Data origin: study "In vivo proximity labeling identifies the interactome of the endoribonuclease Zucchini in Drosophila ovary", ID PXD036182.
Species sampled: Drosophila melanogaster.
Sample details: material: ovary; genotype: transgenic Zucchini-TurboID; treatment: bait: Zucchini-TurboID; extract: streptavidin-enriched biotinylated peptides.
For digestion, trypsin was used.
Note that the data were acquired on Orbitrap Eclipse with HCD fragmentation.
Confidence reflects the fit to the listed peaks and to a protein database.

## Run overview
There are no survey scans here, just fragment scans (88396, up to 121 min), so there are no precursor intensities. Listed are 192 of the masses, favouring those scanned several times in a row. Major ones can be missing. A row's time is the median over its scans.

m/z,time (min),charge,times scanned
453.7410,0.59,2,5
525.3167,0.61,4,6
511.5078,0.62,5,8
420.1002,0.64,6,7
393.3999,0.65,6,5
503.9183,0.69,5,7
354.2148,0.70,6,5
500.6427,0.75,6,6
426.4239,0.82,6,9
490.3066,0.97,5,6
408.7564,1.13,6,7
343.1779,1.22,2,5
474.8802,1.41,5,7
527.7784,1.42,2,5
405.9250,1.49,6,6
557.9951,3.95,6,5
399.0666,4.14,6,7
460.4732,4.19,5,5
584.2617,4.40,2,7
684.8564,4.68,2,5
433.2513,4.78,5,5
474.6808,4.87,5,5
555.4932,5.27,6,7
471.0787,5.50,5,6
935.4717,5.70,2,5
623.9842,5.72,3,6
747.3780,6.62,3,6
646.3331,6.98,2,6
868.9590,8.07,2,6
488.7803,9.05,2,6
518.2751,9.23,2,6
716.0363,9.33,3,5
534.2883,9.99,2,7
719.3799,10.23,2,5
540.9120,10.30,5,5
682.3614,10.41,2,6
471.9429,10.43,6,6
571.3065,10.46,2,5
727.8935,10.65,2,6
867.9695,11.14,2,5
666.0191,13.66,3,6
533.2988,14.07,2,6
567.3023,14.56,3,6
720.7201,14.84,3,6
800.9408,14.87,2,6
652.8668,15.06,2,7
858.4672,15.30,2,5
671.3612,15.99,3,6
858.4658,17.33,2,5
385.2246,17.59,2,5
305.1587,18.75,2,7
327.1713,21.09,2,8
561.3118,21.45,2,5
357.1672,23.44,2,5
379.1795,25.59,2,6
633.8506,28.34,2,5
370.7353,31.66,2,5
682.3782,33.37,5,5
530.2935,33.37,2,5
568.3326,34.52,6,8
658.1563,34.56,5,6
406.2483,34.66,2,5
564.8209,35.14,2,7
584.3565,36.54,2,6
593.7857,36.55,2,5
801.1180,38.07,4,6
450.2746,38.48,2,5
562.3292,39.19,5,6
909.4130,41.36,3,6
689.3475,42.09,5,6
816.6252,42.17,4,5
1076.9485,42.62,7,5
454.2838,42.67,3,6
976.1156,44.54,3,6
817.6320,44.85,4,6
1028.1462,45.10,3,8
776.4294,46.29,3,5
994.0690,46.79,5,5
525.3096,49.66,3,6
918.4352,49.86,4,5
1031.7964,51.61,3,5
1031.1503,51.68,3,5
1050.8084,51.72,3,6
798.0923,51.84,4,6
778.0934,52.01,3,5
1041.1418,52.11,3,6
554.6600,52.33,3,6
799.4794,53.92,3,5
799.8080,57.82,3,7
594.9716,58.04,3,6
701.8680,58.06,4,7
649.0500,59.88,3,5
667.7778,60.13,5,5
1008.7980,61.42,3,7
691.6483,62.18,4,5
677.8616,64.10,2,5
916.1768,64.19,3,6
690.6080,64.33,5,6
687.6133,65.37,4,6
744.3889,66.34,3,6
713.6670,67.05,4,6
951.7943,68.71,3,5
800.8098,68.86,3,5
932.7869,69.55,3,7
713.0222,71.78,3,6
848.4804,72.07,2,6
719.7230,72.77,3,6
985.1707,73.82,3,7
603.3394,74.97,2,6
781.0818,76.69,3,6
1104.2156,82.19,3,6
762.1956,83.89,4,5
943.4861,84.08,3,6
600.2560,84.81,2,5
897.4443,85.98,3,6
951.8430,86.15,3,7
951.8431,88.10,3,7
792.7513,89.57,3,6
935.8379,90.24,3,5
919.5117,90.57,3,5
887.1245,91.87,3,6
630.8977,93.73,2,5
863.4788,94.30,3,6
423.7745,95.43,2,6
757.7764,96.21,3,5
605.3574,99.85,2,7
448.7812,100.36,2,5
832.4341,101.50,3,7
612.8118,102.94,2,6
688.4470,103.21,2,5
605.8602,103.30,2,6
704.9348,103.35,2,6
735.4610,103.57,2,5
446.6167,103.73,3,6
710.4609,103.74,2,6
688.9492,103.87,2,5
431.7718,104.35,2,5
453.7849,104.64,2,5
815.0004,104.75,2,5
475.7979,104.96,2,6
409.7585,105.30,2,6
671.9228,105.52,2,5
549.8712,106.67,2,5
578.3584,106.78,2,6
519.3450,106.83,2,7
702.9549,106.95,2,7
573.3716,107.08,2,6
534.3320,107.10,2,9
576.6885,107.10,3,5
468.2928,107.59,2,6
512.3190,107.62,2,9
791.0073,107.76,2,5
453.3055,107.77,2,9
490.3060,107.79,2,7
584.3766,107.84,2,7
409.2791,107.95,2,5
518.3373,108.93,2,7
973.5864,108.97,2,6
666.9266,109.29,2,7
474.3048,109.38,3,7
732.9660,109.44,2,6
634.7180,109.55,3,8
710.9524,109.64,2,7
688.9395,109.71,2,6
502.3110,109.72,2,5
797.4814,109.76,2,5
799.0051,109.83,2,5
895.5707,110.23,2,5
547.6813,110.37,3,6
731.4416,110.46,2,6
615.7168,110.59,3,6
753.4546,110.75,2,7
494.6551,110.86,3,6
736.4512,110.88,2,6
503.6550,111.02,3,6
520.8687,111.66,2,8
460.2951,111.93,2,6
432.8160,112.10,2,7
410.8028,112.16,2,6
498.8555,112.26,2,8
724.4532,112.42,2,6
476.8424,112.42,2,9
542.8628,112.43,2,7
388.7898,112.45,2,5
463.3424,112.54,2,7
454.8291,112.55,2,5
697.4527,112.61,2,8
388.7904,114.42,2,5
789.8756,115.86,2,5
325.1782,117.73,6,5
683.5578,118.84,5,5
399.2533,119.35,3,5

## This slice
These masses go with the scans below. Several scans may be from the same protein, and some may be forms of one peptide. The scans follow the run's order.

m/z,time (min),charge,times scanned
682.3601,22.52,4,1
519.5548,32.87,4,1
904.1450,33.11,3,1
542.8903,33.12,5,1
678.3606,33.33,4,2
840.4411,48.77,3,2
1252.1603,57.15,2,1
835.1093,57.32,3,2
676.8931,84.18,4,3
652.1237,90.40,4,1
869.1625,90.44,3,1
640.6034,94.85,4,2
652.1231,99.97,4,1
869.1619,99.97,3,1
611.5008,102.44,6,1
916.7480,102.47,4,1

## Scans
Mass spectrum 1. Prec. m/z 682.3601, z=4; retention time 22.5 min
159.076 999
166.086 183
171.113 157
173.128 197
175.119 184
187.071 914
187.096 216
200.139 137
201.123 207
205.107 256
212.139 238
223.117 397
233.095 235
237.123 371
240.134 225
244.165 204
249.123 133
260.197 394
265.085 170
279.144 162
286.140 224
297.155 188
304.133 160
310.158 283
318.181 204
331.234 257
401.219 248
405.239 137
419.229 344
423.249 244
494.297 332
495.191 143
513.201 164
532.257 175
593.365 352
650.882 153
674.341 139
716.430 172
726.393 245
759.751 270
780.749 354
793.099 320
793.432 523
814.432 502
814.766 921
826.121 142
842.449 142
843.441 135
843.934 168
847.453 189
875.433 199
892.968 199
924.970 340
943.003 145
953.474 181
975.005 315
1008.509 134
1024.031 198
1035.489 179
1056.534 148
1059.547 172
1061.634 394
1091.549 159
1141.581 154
Peptide call: DAVTYTEHAKRKTVTAM(+15.99)DVVYALK
Chance of being right: 90%
Next best: none close
Peak annotations: 159.076 = a2; 187.071 = b2; 260.197 = y2; 286.140 = b3; 331.234 = y3; 494.297 = y4; 593.365 = y5; 726.393 = y19+++; 780.749 = y20+++; 814.432 = y21+++; 814.766 = y21+++ 13C; 842.449 = b15-H2O++; 847.453 = y22+++; 1008.509 = y9-NH3

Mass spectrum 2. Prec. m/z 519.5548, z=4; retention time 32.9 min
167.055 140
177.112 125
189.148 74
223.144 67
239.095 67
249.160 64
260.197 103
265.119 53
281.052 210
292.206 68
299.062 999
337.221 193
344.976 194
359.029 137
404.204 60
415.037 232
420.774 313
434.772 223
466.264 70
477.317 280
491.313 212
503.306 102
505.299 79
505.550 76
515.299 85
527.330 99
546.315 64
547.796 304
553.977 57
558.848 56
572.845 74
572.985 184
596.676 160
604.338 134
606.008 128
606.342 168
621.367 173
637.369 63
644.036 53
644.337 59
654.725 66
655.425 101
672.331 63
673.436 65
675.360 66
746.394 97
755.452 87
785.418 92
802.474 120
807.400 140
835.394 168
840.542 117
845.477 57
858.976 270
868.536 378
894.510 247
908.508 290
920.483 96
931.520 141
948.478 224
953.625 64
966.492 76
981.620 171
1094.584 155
Peptide call: GGVKRISGLIYEETRGVLK
Chance of being right: 99%
Next best: none close
Peak annotations: 260.197 = y2; 337.221 = y6++; 434.772 = b9++; 466.264 = y8++; 491.313 = b10++; 505.299 = y18++++; 505.550 = y18++++ 13C; 515.299 = prec-NH3++++; 547.796 = y9++; 553.977 = b15+++; 572.845 = b11++; 572.985 = b16+++; 604.338 = y10++; 606.008 = b17+++; 606.342 = b17+++ 13C; 621.367 = y16+++; 637.369 = b12++; 655.425 = y6-H2O; 673.436 = y6; 755.452 = b8; 802.474 = y7; 840.542 = a9; 858.976 = b16++; 868.536 = b9; 908.508 = b17++; 931.520 = y8; 953.625 = a10; 981.620 = b10; 1094.584 = y9

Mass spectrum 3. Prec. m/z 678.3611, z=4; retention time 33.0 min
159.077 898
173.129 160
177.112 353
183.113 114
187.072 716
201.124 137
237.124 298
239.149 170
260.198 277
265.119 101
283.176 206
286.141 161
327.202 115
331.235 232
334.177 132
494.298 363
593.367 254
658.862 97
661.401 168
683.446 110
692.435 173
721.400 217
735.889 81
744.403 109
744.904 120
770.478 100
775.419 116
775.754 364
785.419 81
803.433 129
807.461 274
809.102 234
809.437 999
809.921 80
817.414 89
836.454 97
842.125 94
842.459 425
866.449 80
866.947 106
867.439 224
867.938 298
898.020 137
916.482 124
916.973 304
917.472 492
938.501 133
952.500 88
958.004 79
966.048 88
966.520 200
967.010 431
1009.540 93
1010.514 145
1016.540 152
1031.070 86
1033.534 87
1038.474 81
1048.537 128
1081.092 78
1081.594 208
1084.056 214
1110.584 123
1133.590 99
Against scan 1, the neutral mass is about 16.00 Da lighter. Recurring here: scan 1's b2, b3, y2, y3, y4 and y5. Moved by the same mass, divided by the ion's charge: that scan's y20+++ to 775.419, y21+++ to 809.102, y22+++ to 842.125.
Peptide call: DAVTYTEHAKRKTVTAMDVVYALK
Chance of being right: 99%
Next best: none close
Peak annotations: 159.077 = a2; 187.072 = b2; 260.198 = y2; 286.141 = b3; 331.235 = y3; 334.177 = internal-VYA; 494.298 = y4; 593.367 = y5; 692.435 = y6; 775.419 = y20+++; 807.461 = y7; 809.102 = y21+++; 842.125 = y22+++; 938.501 = y8; 966.048 = y17++; 1009.540 = y9; 1081.092 = y19++; 1110.584 = y10

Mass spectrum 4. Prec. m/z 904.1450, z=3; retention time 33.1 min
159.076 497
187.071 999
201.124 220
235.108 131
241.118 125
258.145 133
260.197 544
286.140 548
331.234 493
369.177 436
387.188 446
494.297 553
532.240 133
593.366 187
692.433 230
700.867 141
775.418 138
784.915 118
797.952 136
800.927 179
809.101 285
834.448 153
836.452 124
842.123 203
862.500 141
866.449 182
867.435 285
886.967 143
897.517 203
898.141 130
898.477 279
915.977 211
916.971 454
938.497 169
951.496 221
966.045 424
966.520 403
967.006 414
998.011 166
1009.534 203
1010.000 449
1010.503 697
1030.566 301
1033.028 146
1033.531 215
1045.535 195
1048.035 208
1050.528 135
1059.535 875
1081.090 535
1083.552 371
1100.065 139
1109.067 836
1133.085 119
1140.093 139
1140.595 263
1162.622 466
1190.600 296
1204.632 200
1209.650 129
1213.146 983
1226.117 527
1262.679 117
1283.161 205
Same neutral mass as scan 3, at another charge and at about the same time. Shared peaks include that scan's y5, y6, y8, y9, y17++, y19++, y21+++ and y22+++.
Peptide call: DAVTYTEHAKRKTVTAMDVVYALK
Chance of being right: 99%
Next best: none close
Peak annotations: 159.076 = a2; 187.071 = b2; 201.124 = internal-VT; 235.108 = internal-YA; 258.145 = a3; 260.197 = y2; 286.140 = b3; 331.234 = y3; 369.177 = b4-H2O; 387.188 = b4; 494.297 = y4; 532.240 = b5-H2O; 593.366 = y5; 692.433 = y6; 700.867 = b12++; 797.952 = y14++; 800.927 = b14++; 809.101 = y21+++; 842.123 = y22+++; 886.967 = b16++; 897.517 = y16++; 898.141 = prec-H2O+++; 898.477 = prec-NH3+++; 938.497 = y8; 966.045 = y17++; 1009.534 = y9; 1010.000 = b18++; 1010.503 = b18++ 13C; 1030.566 = y18++; 1050.528 = b19-H2O++; 1059.535 = b19++; 1081.090 = y19++; 1100.065 = b20-H2O++; 1109.067 = b20++; 1162.622 = y20++; 1190.600 = b21++; 1204.632 = y21-NH3++; 1209.650 = y11; 1213.146 = y21++; 1226.117 = b22++; 1262.679 = y22++

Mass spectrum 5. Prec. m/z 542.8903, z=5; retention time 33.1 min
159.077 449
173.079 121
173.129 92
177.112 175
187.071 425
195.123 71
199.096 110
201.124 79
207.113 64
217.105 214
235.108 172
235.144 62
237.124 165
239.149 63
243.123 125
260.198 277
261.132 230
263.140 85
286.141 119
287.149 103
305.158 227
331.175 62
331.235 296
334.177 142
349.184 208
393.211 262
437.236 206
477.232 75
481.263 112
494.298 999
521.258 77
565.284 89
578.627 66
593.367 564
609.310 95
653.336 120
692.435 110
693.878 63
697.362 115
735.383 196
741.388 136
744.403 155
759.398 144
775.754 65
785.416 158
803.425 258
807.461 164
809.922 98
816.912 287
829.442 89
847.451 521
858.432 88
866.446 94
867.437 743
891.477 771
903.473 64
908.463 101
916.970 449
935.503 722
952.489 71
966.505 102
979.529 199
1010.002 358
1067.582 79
Same neutral mass as scan 3, in a different charge state and at about the same time. Recurring here: that scan's b2, b3, y2, y3, y4, y5, y6 and y7.
Peptide call: DAVTYTEHAKRKTVTAMDVVYALK
Chance of being right: 90%
Next best: none close
Peak annotations: 159.077 = a2; 187.071 = b2; 260.198 = y2; 286.141 = b3; 331.235 = y3; 334.177 = internal-VYA; 477.232 = internal-DVVY; 494.298 = y4; 593.367 = y5; 692.435 = y6; 807.461 = y7; 952.489 = b17++; 1010.002 = b18++

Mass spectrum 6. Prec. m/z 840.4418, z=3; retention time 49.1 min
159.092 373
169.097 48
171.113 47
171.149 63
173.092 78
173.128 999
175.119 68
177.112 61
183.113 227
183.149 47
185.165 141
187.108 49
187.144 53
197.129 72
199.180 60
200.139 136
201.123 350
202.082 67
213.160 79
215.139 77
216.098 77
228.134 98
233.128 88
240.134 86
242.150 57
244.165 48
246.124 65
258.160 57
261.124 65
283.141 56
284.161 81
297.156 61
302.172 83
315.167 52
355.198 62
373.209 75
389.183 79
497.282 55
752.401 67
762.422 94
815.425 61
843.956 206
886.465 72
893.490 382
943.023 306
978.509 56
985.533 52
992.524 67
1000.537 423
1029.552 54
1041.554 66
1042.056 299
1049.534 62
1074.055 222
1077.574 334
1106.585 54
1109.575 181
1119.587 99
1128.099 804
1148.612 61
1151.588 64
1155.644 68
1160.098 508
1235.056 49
Peptide call: TVTAM(+15.99)DVVYALKRQGRTLYGFGG
Chance of being right: 90%
Next best: none close
Peak annotations: 173.092 = internal-TA; 173.128 = a2; 183.113 = b2-H2O; 187.144 = internal-TL-CO; 197.129 = internal-TL-H2O; 201.123 = b2; 215.139 = internal-TL; 284.161 = b3-H2O; 302.172 = b3; 355.198 = b4-H2O; 373.209 = b4; 762.422 = y14++; 843.956 = y15++; 893.490 = y16++; 943.023 = y17++; 1000.537 = y18++; 1042.056 = y19-CH4SO++; 1074.055 = y19++; 1077.574 = y20-CH4SO++; 1109.575 = y20++; 1128.099 = y21-CH4SO++; 1151.588 = y21-NH3++; 1160.098 = y21++

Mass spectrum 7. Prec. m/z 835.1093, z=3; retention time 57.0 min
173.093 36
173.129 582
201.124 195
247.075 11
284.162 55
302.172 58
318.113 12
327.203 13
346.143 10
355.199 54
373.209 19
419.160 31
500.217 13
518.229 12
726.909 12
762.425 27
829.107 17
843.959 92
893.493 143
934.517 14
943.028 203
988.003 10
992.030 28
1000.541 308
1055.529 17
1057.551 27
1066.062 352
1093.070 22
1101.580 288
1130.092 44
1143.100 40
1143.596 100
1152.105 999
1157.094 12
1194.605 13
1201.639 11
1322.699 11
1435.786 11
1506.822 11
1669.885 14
Relative to scan 6, the neutral mass is about 16.00 Da lighter. The peaks in common include scan 6's b2, b3, b4, y14++, y15++, y16++, y17++ and y18++. Shifted by that mass, divided by the ion's charge: that scan's y19++ to 1066.062, y20++ to 1101.580, y21++ to 1152.105.
Peptide call: TVTAMDVVYALKRQGRTLYGFGG
Chance of being right: 99%
Next best: none close
Peak annotations: 173.093 = internal-TA; 173.129 = a2; 201.124 = b2; 247.075 = internal-MD; 284.162 = b3-H2O; 302.172 = b3; 318.113 = internal-AMD; 346.143 = internal-MDV; 355.199 = b4-H2O; 373.209 = b4; 419.160 = internal-TAMD; 500.217 = y5; 726.909 = y13++; 762.425 = y14++; 829.107 = prec-H2O+++; 843.959 = y15++; 893.493 = y16++; 934.517 = y17-NH3++; 943.028 = y17++; 992.030 = y18-NH3++; 1000.541 = y18++; 1055.529 = y10; 1057.551 = y19-NH3++; 1066.062 = y19++; 1093.070 = y20-NH3++; 1101.580 = y20++; 1143.100 = y21-H2O++; 1143.596 = y21-NH3++; 1152.105 = y21++; 1194.605 = y11-NH3; 1201.639 = y22++; 1322.699 = y12-NH3; 1435.786 = y13-NH3; 1506.822 = y14-NH3; 1669.885 = y15-NH3

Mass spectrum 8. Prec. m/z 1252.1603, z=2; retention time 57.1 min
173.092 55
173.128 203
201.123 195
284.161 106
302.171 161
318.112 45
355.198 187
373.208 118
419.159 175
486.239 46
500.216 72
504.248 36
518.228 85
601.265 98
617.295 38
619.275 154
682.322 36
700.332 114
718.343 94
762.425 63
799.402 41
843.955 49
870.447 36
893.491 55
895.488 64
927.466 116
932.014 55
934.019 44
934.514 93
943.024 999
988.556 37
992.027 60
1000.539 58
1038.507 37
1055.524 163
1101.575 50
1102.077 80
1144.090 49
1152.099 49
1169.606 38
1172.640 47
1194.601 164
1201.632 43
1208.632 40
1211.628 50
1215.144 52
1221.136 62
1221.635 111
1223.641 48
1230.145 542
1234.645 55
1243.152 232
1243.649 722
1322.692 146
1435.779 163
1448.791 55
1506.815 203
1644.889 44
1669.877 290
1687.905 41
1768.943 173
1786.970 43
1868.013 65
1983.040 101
Same neutral mass as scan 7, in a different charge state and at about the same time. The peaks in common include scan 7's y14++, y15++, y16++, y17++, y18++, y20++, y21++ and y22++.
Peptide call: TVTAMDVVYALKRQGRTLYGFGG
Chance of being right: 99%
Next best: none close
Peak annotations: 173.092 = internal-TA; 173.128 = a2; 201.123 = b2; 284.161 = b3-H2O; 302.171 = b3; 318.112 = internal-AMD; 355.198 = b4-H2O; 373.208 = b4; 419.159 = internal-TAMD; 486.239 = b5-H2O; 500.216 = y5; 504.248 = b5; 601.265 = b6-H2O; 619.275 = b6; 700.332 = b7-H2O; 718.343 = b7; 762.425 = y14++; 799.402 = b8-H2O; 843.955 = y15++; 870.447 = y8; 893.491 = y16++; 895.488 = b16++; 927.466 = y9; 934.019 = y17-H2O++; 934.514 = y17-NH3++; 943.024 = y17++; 992.027 = y18-NH3++; 1000.539 = y18++; 1038.507 = y10-NH3; 1055.524 = y10; 1101.575 = y20++; 1102.077 = y20++ 13C; 1152.099 = y21++; 1194.601 = y11-NH3; 1201.632 = y22++; 1211.628 = y11; 1243.152 = prec-H2O++; 1243.649 = prec-NH3++; 1322.692 = y12-NH3; 1435.779 = y13-NH3; 1448.791 = b13; 1506.815 = y14-NH3; 1669.877 = y15-NH3; 1768.943 = y16-NH3; 1868.013 = y17-NH3; 1983.040 = y18-NH3

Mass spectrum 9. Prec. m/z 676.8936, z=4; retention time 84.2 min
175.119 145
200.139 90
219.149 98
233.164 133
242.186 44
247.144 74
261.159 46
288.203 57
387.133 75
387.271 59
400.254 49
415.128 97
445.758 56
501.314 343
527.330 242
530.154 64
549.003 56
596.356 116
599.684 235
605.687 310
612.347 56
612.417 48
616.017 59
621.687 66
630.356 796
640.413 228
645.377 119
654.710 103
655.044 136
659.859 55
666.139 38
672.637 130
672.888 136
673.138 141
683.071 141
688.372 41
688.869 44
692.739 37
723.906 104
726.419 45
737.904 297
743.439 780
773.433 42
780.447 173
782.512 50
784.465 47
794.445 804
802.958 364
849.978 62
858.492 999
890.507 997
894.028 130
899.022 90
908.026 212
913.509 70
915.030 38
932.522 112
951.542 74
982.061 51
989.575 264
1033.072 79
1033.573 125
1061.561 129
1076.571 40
Peptide call: RISGLIYEETRGVLKVFLENVIR
Chance of being right: 99%
Next best: none close
Peak annotations: 175.119 = y1; 219.149 = internal-VF-CO; 233.164 = internal-FL-CO; 242.186 = internal-LK; 247.144 = internal-VF; 261.159 = internal-FL; 288.203 = y2; 387.271 = y3; 445.758 = y7++; 501.314 = y4; 527.330 = b5; 605.687 = b16+++; 612.347 = y5-H2O; 612.417 = a6; 630.356 = y5; 640.413 = b6; 654.710 = b17+++; 655.044 = b17+++ 13C; 659.859 = b11++; 672.637 = prec-NH3++++; 672.888 = prec-NH3++++ 13C; 673.138 = prec-NH3++++ 13C2; 688.372 = b12++; 688.869 = b12++ 13C; 726.419 = y6-NH3; 737.904 = b13++; 743.439 = y6; 773.433 = b20+++; 794.445 = b14++; 849.978 = b15-NH3++; 858.492 = b15++; 890.507 = y7; 899.022 = b16-H2O++; 908.026 = b16++; 932.522 = b8; 951.542 = y16++; 989.575 = y8; 1033.072 = y17++; 1033.573 = a9; 1061.561 = b9

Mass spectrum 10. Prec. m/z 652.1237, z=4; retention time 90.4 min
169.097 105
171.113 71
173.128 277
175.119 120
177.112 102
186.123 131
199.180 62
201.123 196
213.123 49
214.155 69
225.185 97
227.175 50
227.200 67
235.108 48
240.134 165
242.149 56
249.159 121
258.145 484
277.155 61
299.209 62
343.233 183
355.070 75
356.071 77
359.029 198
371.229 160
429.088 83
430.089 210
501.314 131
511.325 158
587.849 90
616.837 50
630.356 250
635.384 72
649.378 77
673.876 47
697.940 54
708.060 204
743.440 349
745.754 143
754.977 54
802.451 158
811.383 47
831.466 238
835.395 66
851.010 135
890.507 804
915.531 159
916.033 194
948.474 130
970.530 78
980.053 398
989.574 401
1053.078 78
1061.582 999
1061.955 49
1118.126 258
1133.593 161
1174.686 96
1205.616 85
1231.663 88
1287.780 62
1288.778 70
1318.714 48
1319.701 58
Compared with scan 9, the neutral mass is about 99.08 Da lighter. Recurring here: scan 9's y1, y4, y5, y6, y7 and y8.
Peptide call: ISGLIYEETRGVLK(+57.02)VFLENVIR
Chance of being right: 90%
Next best: none close
Peak annotations: 171.113 = internal-GL; 173.128 = a2; 175.119 = y1; 199.180 = internal-LI-CO; 201.123 = b2; 227.175 = internal-LI; 240.134 = b3-H2O; 249.159 = internal-IY-CO; 258.145 = b3; 277.155 = internal-IY; 299.209 = internal-LK(+57.02); 343.233 = a4; 371.229 = b4; 501.314 = y4; 587.849 = y9++; 630.356 = y5; 635.384 = y10-H2O++; 708.060 = y17+++; 743.440 = y6; 745.754 = y18+++; 802.451 = y20+++; 831.466 = y21+++; 851.010 = y14++; 890.507 = y7; 915.531 = y15++; 916.033 = y15++ 13C; 980.053 = y16++; 989.574 = y8; 1053.078 = b18++; 1061.582 = y17++; 1118.126 = y18++; 1174.686 = y9; 1287.780 = y10; 1288.778 = y10 13C

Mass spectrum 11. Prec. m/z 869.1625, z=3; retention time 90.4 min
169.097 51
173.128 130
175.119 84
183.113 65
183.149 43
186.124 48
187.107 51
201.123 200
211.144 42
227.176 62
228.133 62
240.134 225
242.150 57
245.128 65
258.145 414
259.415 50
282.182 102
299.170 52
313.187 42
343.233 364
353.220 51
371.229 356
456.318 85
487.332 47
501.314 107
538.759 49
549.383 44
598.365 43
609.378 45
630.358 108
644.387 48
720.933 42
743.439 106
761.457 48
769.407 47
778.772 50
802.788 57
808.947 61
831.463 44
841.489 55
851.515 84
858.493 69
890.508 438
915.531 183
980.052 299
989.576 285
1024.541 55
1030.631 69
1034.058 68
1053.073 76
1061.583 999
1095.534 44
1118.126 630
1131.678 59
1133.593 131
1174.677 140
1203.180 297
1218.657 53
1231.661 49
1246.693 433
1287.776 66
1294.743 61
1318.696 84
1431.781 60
The same neutral mass as scan 10, at another charge and at about the same time. The peaks in common include that scan's y7, y8, y10, y15++, y16++, y17++, y18++ and y21+++.
Peptide call: ISGLIYEETRGVLK(+57.02)VFLENVIR
Chance of being right: 90%
Next best: none close
Peak annotations: 173.128 = a2; 175.119 = y1; 183.113 = b2-H2O; 201.123 = b2; 227.176 = internal-LI; 240.134 = b3-H2O; 258.145 = b3; 343.233 = a4; 353.220 = b4-H2O; 371.229 = b4; 501.314 = y4; 630.358 = y5; 644.387 = y10++; 743.439 = y6; 808.947 = b14++; 831.463 = y21+++; 858.493 = b15++; 890.508 = y7; 915.531 = y15++; 980.052 = y16++; 989.576 = y8; 1061.583 = y17++; 1118.126 = y18++; 1203.180 = y20++; 1246.693 = y21++; 1287.776 = y10; 1318.696 = b12; 1431.781 = b13

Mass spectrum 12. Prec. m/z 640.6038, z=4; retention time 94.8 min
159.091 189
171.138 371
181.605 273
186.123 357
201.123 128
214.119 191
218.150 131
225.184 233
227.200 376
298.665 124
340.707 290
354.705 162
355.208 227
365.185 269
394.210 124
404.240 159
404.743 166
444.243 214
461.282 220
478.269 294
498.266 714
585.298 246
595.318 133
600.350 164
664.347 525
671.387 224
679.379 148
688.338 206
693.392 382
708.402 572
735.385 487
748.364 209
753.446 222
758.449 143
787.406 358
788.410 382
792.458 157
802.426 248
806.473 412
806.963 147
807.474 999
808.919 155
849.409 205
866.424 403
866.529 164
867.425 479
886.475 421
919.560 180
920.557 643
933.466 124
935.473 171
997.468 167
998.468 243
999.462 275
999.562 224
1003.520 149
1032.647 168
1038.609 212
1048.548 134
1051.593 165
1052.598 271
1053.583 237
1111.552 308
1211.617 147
Peptide call: (+57.02)-GVLKVFLENVIRDAVTYTEHAK
Chance of being right: 40%
Next best: none close
Peak annotations: 186.123 = a2; 201.123 = y2-NH3; 214.119 = b2; 218.150 = y2; 355.208 = y3; 585.298 = y5; 748.364 = y6; 808.919 = y14++; 849.409 = y7; 1003.520 = y17++

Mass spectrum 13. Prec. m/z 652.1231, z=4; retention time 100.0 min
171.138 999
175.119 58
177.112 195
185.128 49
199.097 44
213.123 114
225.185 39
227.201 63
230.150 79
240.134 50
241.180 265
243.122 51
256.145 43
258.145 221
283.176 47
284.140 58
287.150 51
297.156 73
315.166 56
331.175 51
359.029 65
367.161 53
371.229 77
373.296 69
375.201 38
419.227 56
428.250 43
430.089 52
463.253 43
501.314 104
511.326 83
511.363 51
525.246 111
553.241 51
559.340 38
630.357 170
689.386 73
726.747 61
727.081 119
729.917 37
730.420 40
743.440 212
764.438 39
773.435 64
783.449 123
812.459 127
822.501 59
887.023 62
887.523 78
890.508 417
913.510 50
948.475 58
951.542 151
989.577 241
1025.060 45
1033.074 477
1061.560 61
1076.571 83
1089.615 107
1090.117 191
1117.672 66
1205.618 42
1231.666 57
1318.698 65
Same neutral mass as scan 11, at another charge, but 10 min later. A modification may sit on another residue here, which would move the fragments between the two sites. Recurring here: scan 11's y1, y4, y5, y6, y7 and y8.
Peptide call: (+57.02)-ISGLIYEETRGVLKVFLENVIR
Chance of being right: 75%
Next best: none close
Peak annotations: 175.119 = y1; 230.150 = a2; 240.134 = b2-H2O; 258.145 = b2; 297.156 = b3-H2O; 315.166 = b3; 371.229 = internal-SGLI; 428.250 = b4; 501.314 = y4; 559.340 = y9++; 630.357 = y5; 726.747 = y18+++; 727.081 = y18+++ 13C; 743.440 = y6; 764.438 = y19+++; 773.435 = b20+++; 783.449 = y20+++; 812.459 = y21+++; 822.501 = y14++; 887.023 = y15++; 887.523 = y15++ 13C; 890.508 = y7; 951.542 = y16++; 989.577 = y8; 1033.074 = y17++; 1089.615 = y18++; 1090.117 = y18++ 13C; 1117.672 = y9

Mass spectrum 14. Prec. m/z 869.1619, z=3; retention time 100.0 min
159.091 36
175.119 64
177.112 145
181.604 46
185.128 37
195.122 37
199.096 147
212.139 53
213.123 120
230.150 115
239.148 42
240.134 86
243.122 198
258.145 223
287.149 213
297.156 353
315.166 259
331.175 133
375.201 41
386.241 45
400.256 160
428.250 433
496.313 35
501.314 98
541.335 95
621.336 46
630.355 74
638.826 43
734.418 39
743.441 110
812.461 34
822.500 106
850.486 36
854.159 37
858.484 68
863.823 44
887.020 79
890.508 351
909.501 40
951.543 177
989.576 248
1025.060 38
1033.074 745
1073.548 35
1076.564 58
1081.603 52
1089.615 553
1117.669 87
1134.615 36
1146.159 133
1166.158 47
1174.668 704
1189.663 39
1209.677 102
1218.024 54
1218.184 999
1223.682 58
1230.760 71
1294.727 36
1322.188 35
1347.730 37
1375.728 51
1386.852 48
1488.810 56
Same precursor as scan 11, but 10 min later. A modification may sit on another residue here, which would move the fragments between the two sites. Recurring here: that scan's b15++, y1, y4, y5, y6, y7 and y8.
Peptide call: (+57.02)-ISGLIYEETRGVLKVFLENVIR
Chance of being right: 90%
Next best: none close
Peak annotations: 175.119 = y1; 230.150 = a2; 240.134 = b2-H2O; 258.145 = b2; 297.156 = b3-H2O; 315.166 = b3; 400.256 = a4; 428.250 = b4; 501.314 = y4; 541.335 = b5; 630.355 = y5; 638.826 = b11++; 743.441 = y6; 812.461 = y21+++; 822.500 = y14++; 858.484 = b15++; 887.020 = y15++; 890.508 = y7; 951.543 = y16++; 989.576 = y8; 1033.074 = y17++; 1089.615 = y18++; 1117.669 = y9; 1146.159 = y19++; 1166.158 = y20-NH3++; 1174.668 = y20++; 1209.677 = y21-NH3++; 1218.184 = y21++; 1230.760 = y10; 1347.730 = a12; 1375.728 = b12; 1386.852 = y12; 1488.810 = b13

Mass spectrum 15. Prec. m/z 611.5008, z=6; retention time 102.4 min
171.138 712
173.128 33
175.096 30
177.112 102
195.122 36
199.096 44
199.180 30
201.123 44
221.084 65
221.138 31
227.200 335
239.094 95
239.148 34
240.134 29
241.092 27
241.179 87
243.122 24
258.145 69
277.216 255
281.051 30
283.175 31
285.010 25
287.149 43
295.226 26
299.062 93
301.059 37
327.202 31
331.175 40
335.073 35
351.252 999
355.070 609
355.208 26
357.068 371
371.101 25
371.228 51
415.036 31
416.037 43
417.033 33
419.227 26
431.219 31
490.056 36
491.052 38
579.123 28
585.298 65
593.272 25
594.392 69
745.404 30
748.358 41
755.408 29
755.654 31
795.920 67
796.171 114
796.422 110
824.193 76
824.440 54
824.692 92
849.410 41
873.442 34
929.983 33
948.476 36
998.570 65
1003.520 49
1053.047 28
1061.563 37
Against scan 10, this peptide measures about 1058.50 Da heavier. Shared peaks include that scan's b2, b3 and b4.
Peptide call: ISGLIYEETRGVLKVFLENVIRDAVTYTEHAK
Chance of being right: 90%
Next best: none close
Peak annotations: 173.128 = a2; 201.123 = b2; 240.134 = b3-H2O; 258.145 = b3; 355.208 = y3; 371.228 = b4; 585.298 = y5; 748.358 = y6; 849.410 = y7; 873.442 = y15++; 929.983 = y16++; 948.476 = y8; 1003.520 = y17++; 1053.047 = y18++

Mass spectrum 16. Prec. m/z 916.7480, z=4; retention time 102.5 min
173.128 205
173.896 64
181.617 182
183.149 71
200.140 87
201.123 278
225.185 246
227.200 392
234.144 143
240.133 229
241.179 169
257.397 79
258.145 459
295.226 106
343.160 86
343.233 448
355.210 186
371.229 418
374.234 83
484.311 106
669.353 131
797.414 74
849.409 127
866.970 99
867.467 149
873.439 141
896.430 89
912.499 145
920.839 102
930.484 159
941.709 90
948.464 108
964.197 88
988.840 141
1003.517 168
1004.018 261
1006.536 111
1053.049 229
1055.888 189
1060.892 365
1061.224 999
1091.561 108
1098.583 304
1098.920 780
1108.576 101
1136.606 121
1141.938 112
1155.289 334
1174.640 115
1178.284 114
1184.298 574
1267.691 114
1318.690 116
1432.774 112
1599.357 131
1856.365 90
The same neutral mass as scan 15, in a different charge state and at about the same time. Shared peaks include that scan's b3, b4, y3, y7, y8, y15++, y17++ and y18++.
Peptide call: ISGLIYEETRGVLKVFLENVIRDAVTYTEHAK
Chance of being right: 90%
Next best: none close
Peak annotations: 173.128 = a2; 200.140 = y2-H2O; 201.123 = b2; 240.133 = b3-H2O; 258.145 = b3; 343.160 = internal-ENV; 343.233 = a4; 355.210 = y3; 371.229 = b4; 484.311 = b5; 669.353 = y17+++; 849.409 = y7; 873.439 = y15++; 912.499 = prec-NH3++++; 948.464 = y8; 1003.517 = y17++; 1004.018 = y17++ 13C; 1006.536 = y26+++; 1053.049 = y18++; 1060.892 = y27+++; 1061.224 = y27+++ 13C; 1098.583 = y28+++; 1098.920 = y28+++ 13C; 1108.576 = y19-NH3++; 1155.289 = y30+++; 1184.298 = y31+++; 1318.690 = b12

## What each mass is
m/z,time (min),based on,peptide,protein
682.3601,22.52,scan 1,DAVTYTEHAKRKTVTAM(+15.99)DVVYALK,His4
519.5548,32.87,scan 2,GGVKRISGLIYEETRGVLK,His4
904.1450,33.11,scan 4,DAVTYTEHAKRKTVTAMDVVYALK,His4
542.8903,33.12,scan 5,DAVTYTEHAKRKTVTAMDVVYALK,His4
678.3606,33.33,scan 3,DAVTYTEHAKRKTVTAMDVVYALK,His4
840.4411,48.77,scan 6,TVTAM(+15.99)DVVYALKRQGRTLYGFGG,His4
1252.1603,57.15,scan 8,TVTAMDVVYALKRQGRTLYGFGG,His4
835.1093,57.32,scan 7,TVTAMDVVYALKRQGRTLYGFGG,His4
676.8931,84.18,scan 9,RISGLIYEETRGVLKVFLENVIR,His4
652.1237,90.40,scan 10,ISGLIYEETRGVLK(+57.02)VFLENVIR,His4
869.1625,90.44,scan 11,ISGLIYEETRGVLK(+57.02)VFLENVIR,His4
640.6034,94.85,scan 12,(+57.02)-GVLKVFLENVIRDAVTYTEHAK (only a guess),"His4, if the peptide is right"
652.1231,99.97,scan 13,(+57.02)-ISGLIYEETRGVLKVFLENVIR (uncertain),"His4, if the peptide is right"
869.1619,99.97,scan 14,(+57.02)-ISGLIYEETRGVLKVFLENVIR,His4
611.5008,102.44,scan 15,ISGLIYEETRGVLKVFLENVIRDAVTYTEHAK,His4
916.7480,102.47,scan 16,ISGLIYEETRGVLKVFLENVIRDAVTYTEHAK,His4

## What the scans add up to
- Scans 1, 2, 3, 4, 5, 6, 7, 8, 9, 10, 11, 14, 15 and 16: 6 peptides of Histone H4 (His4, P84040). These scans cover residues 42-103 of its 103 residues. Scans 12 and 13 may belong here too.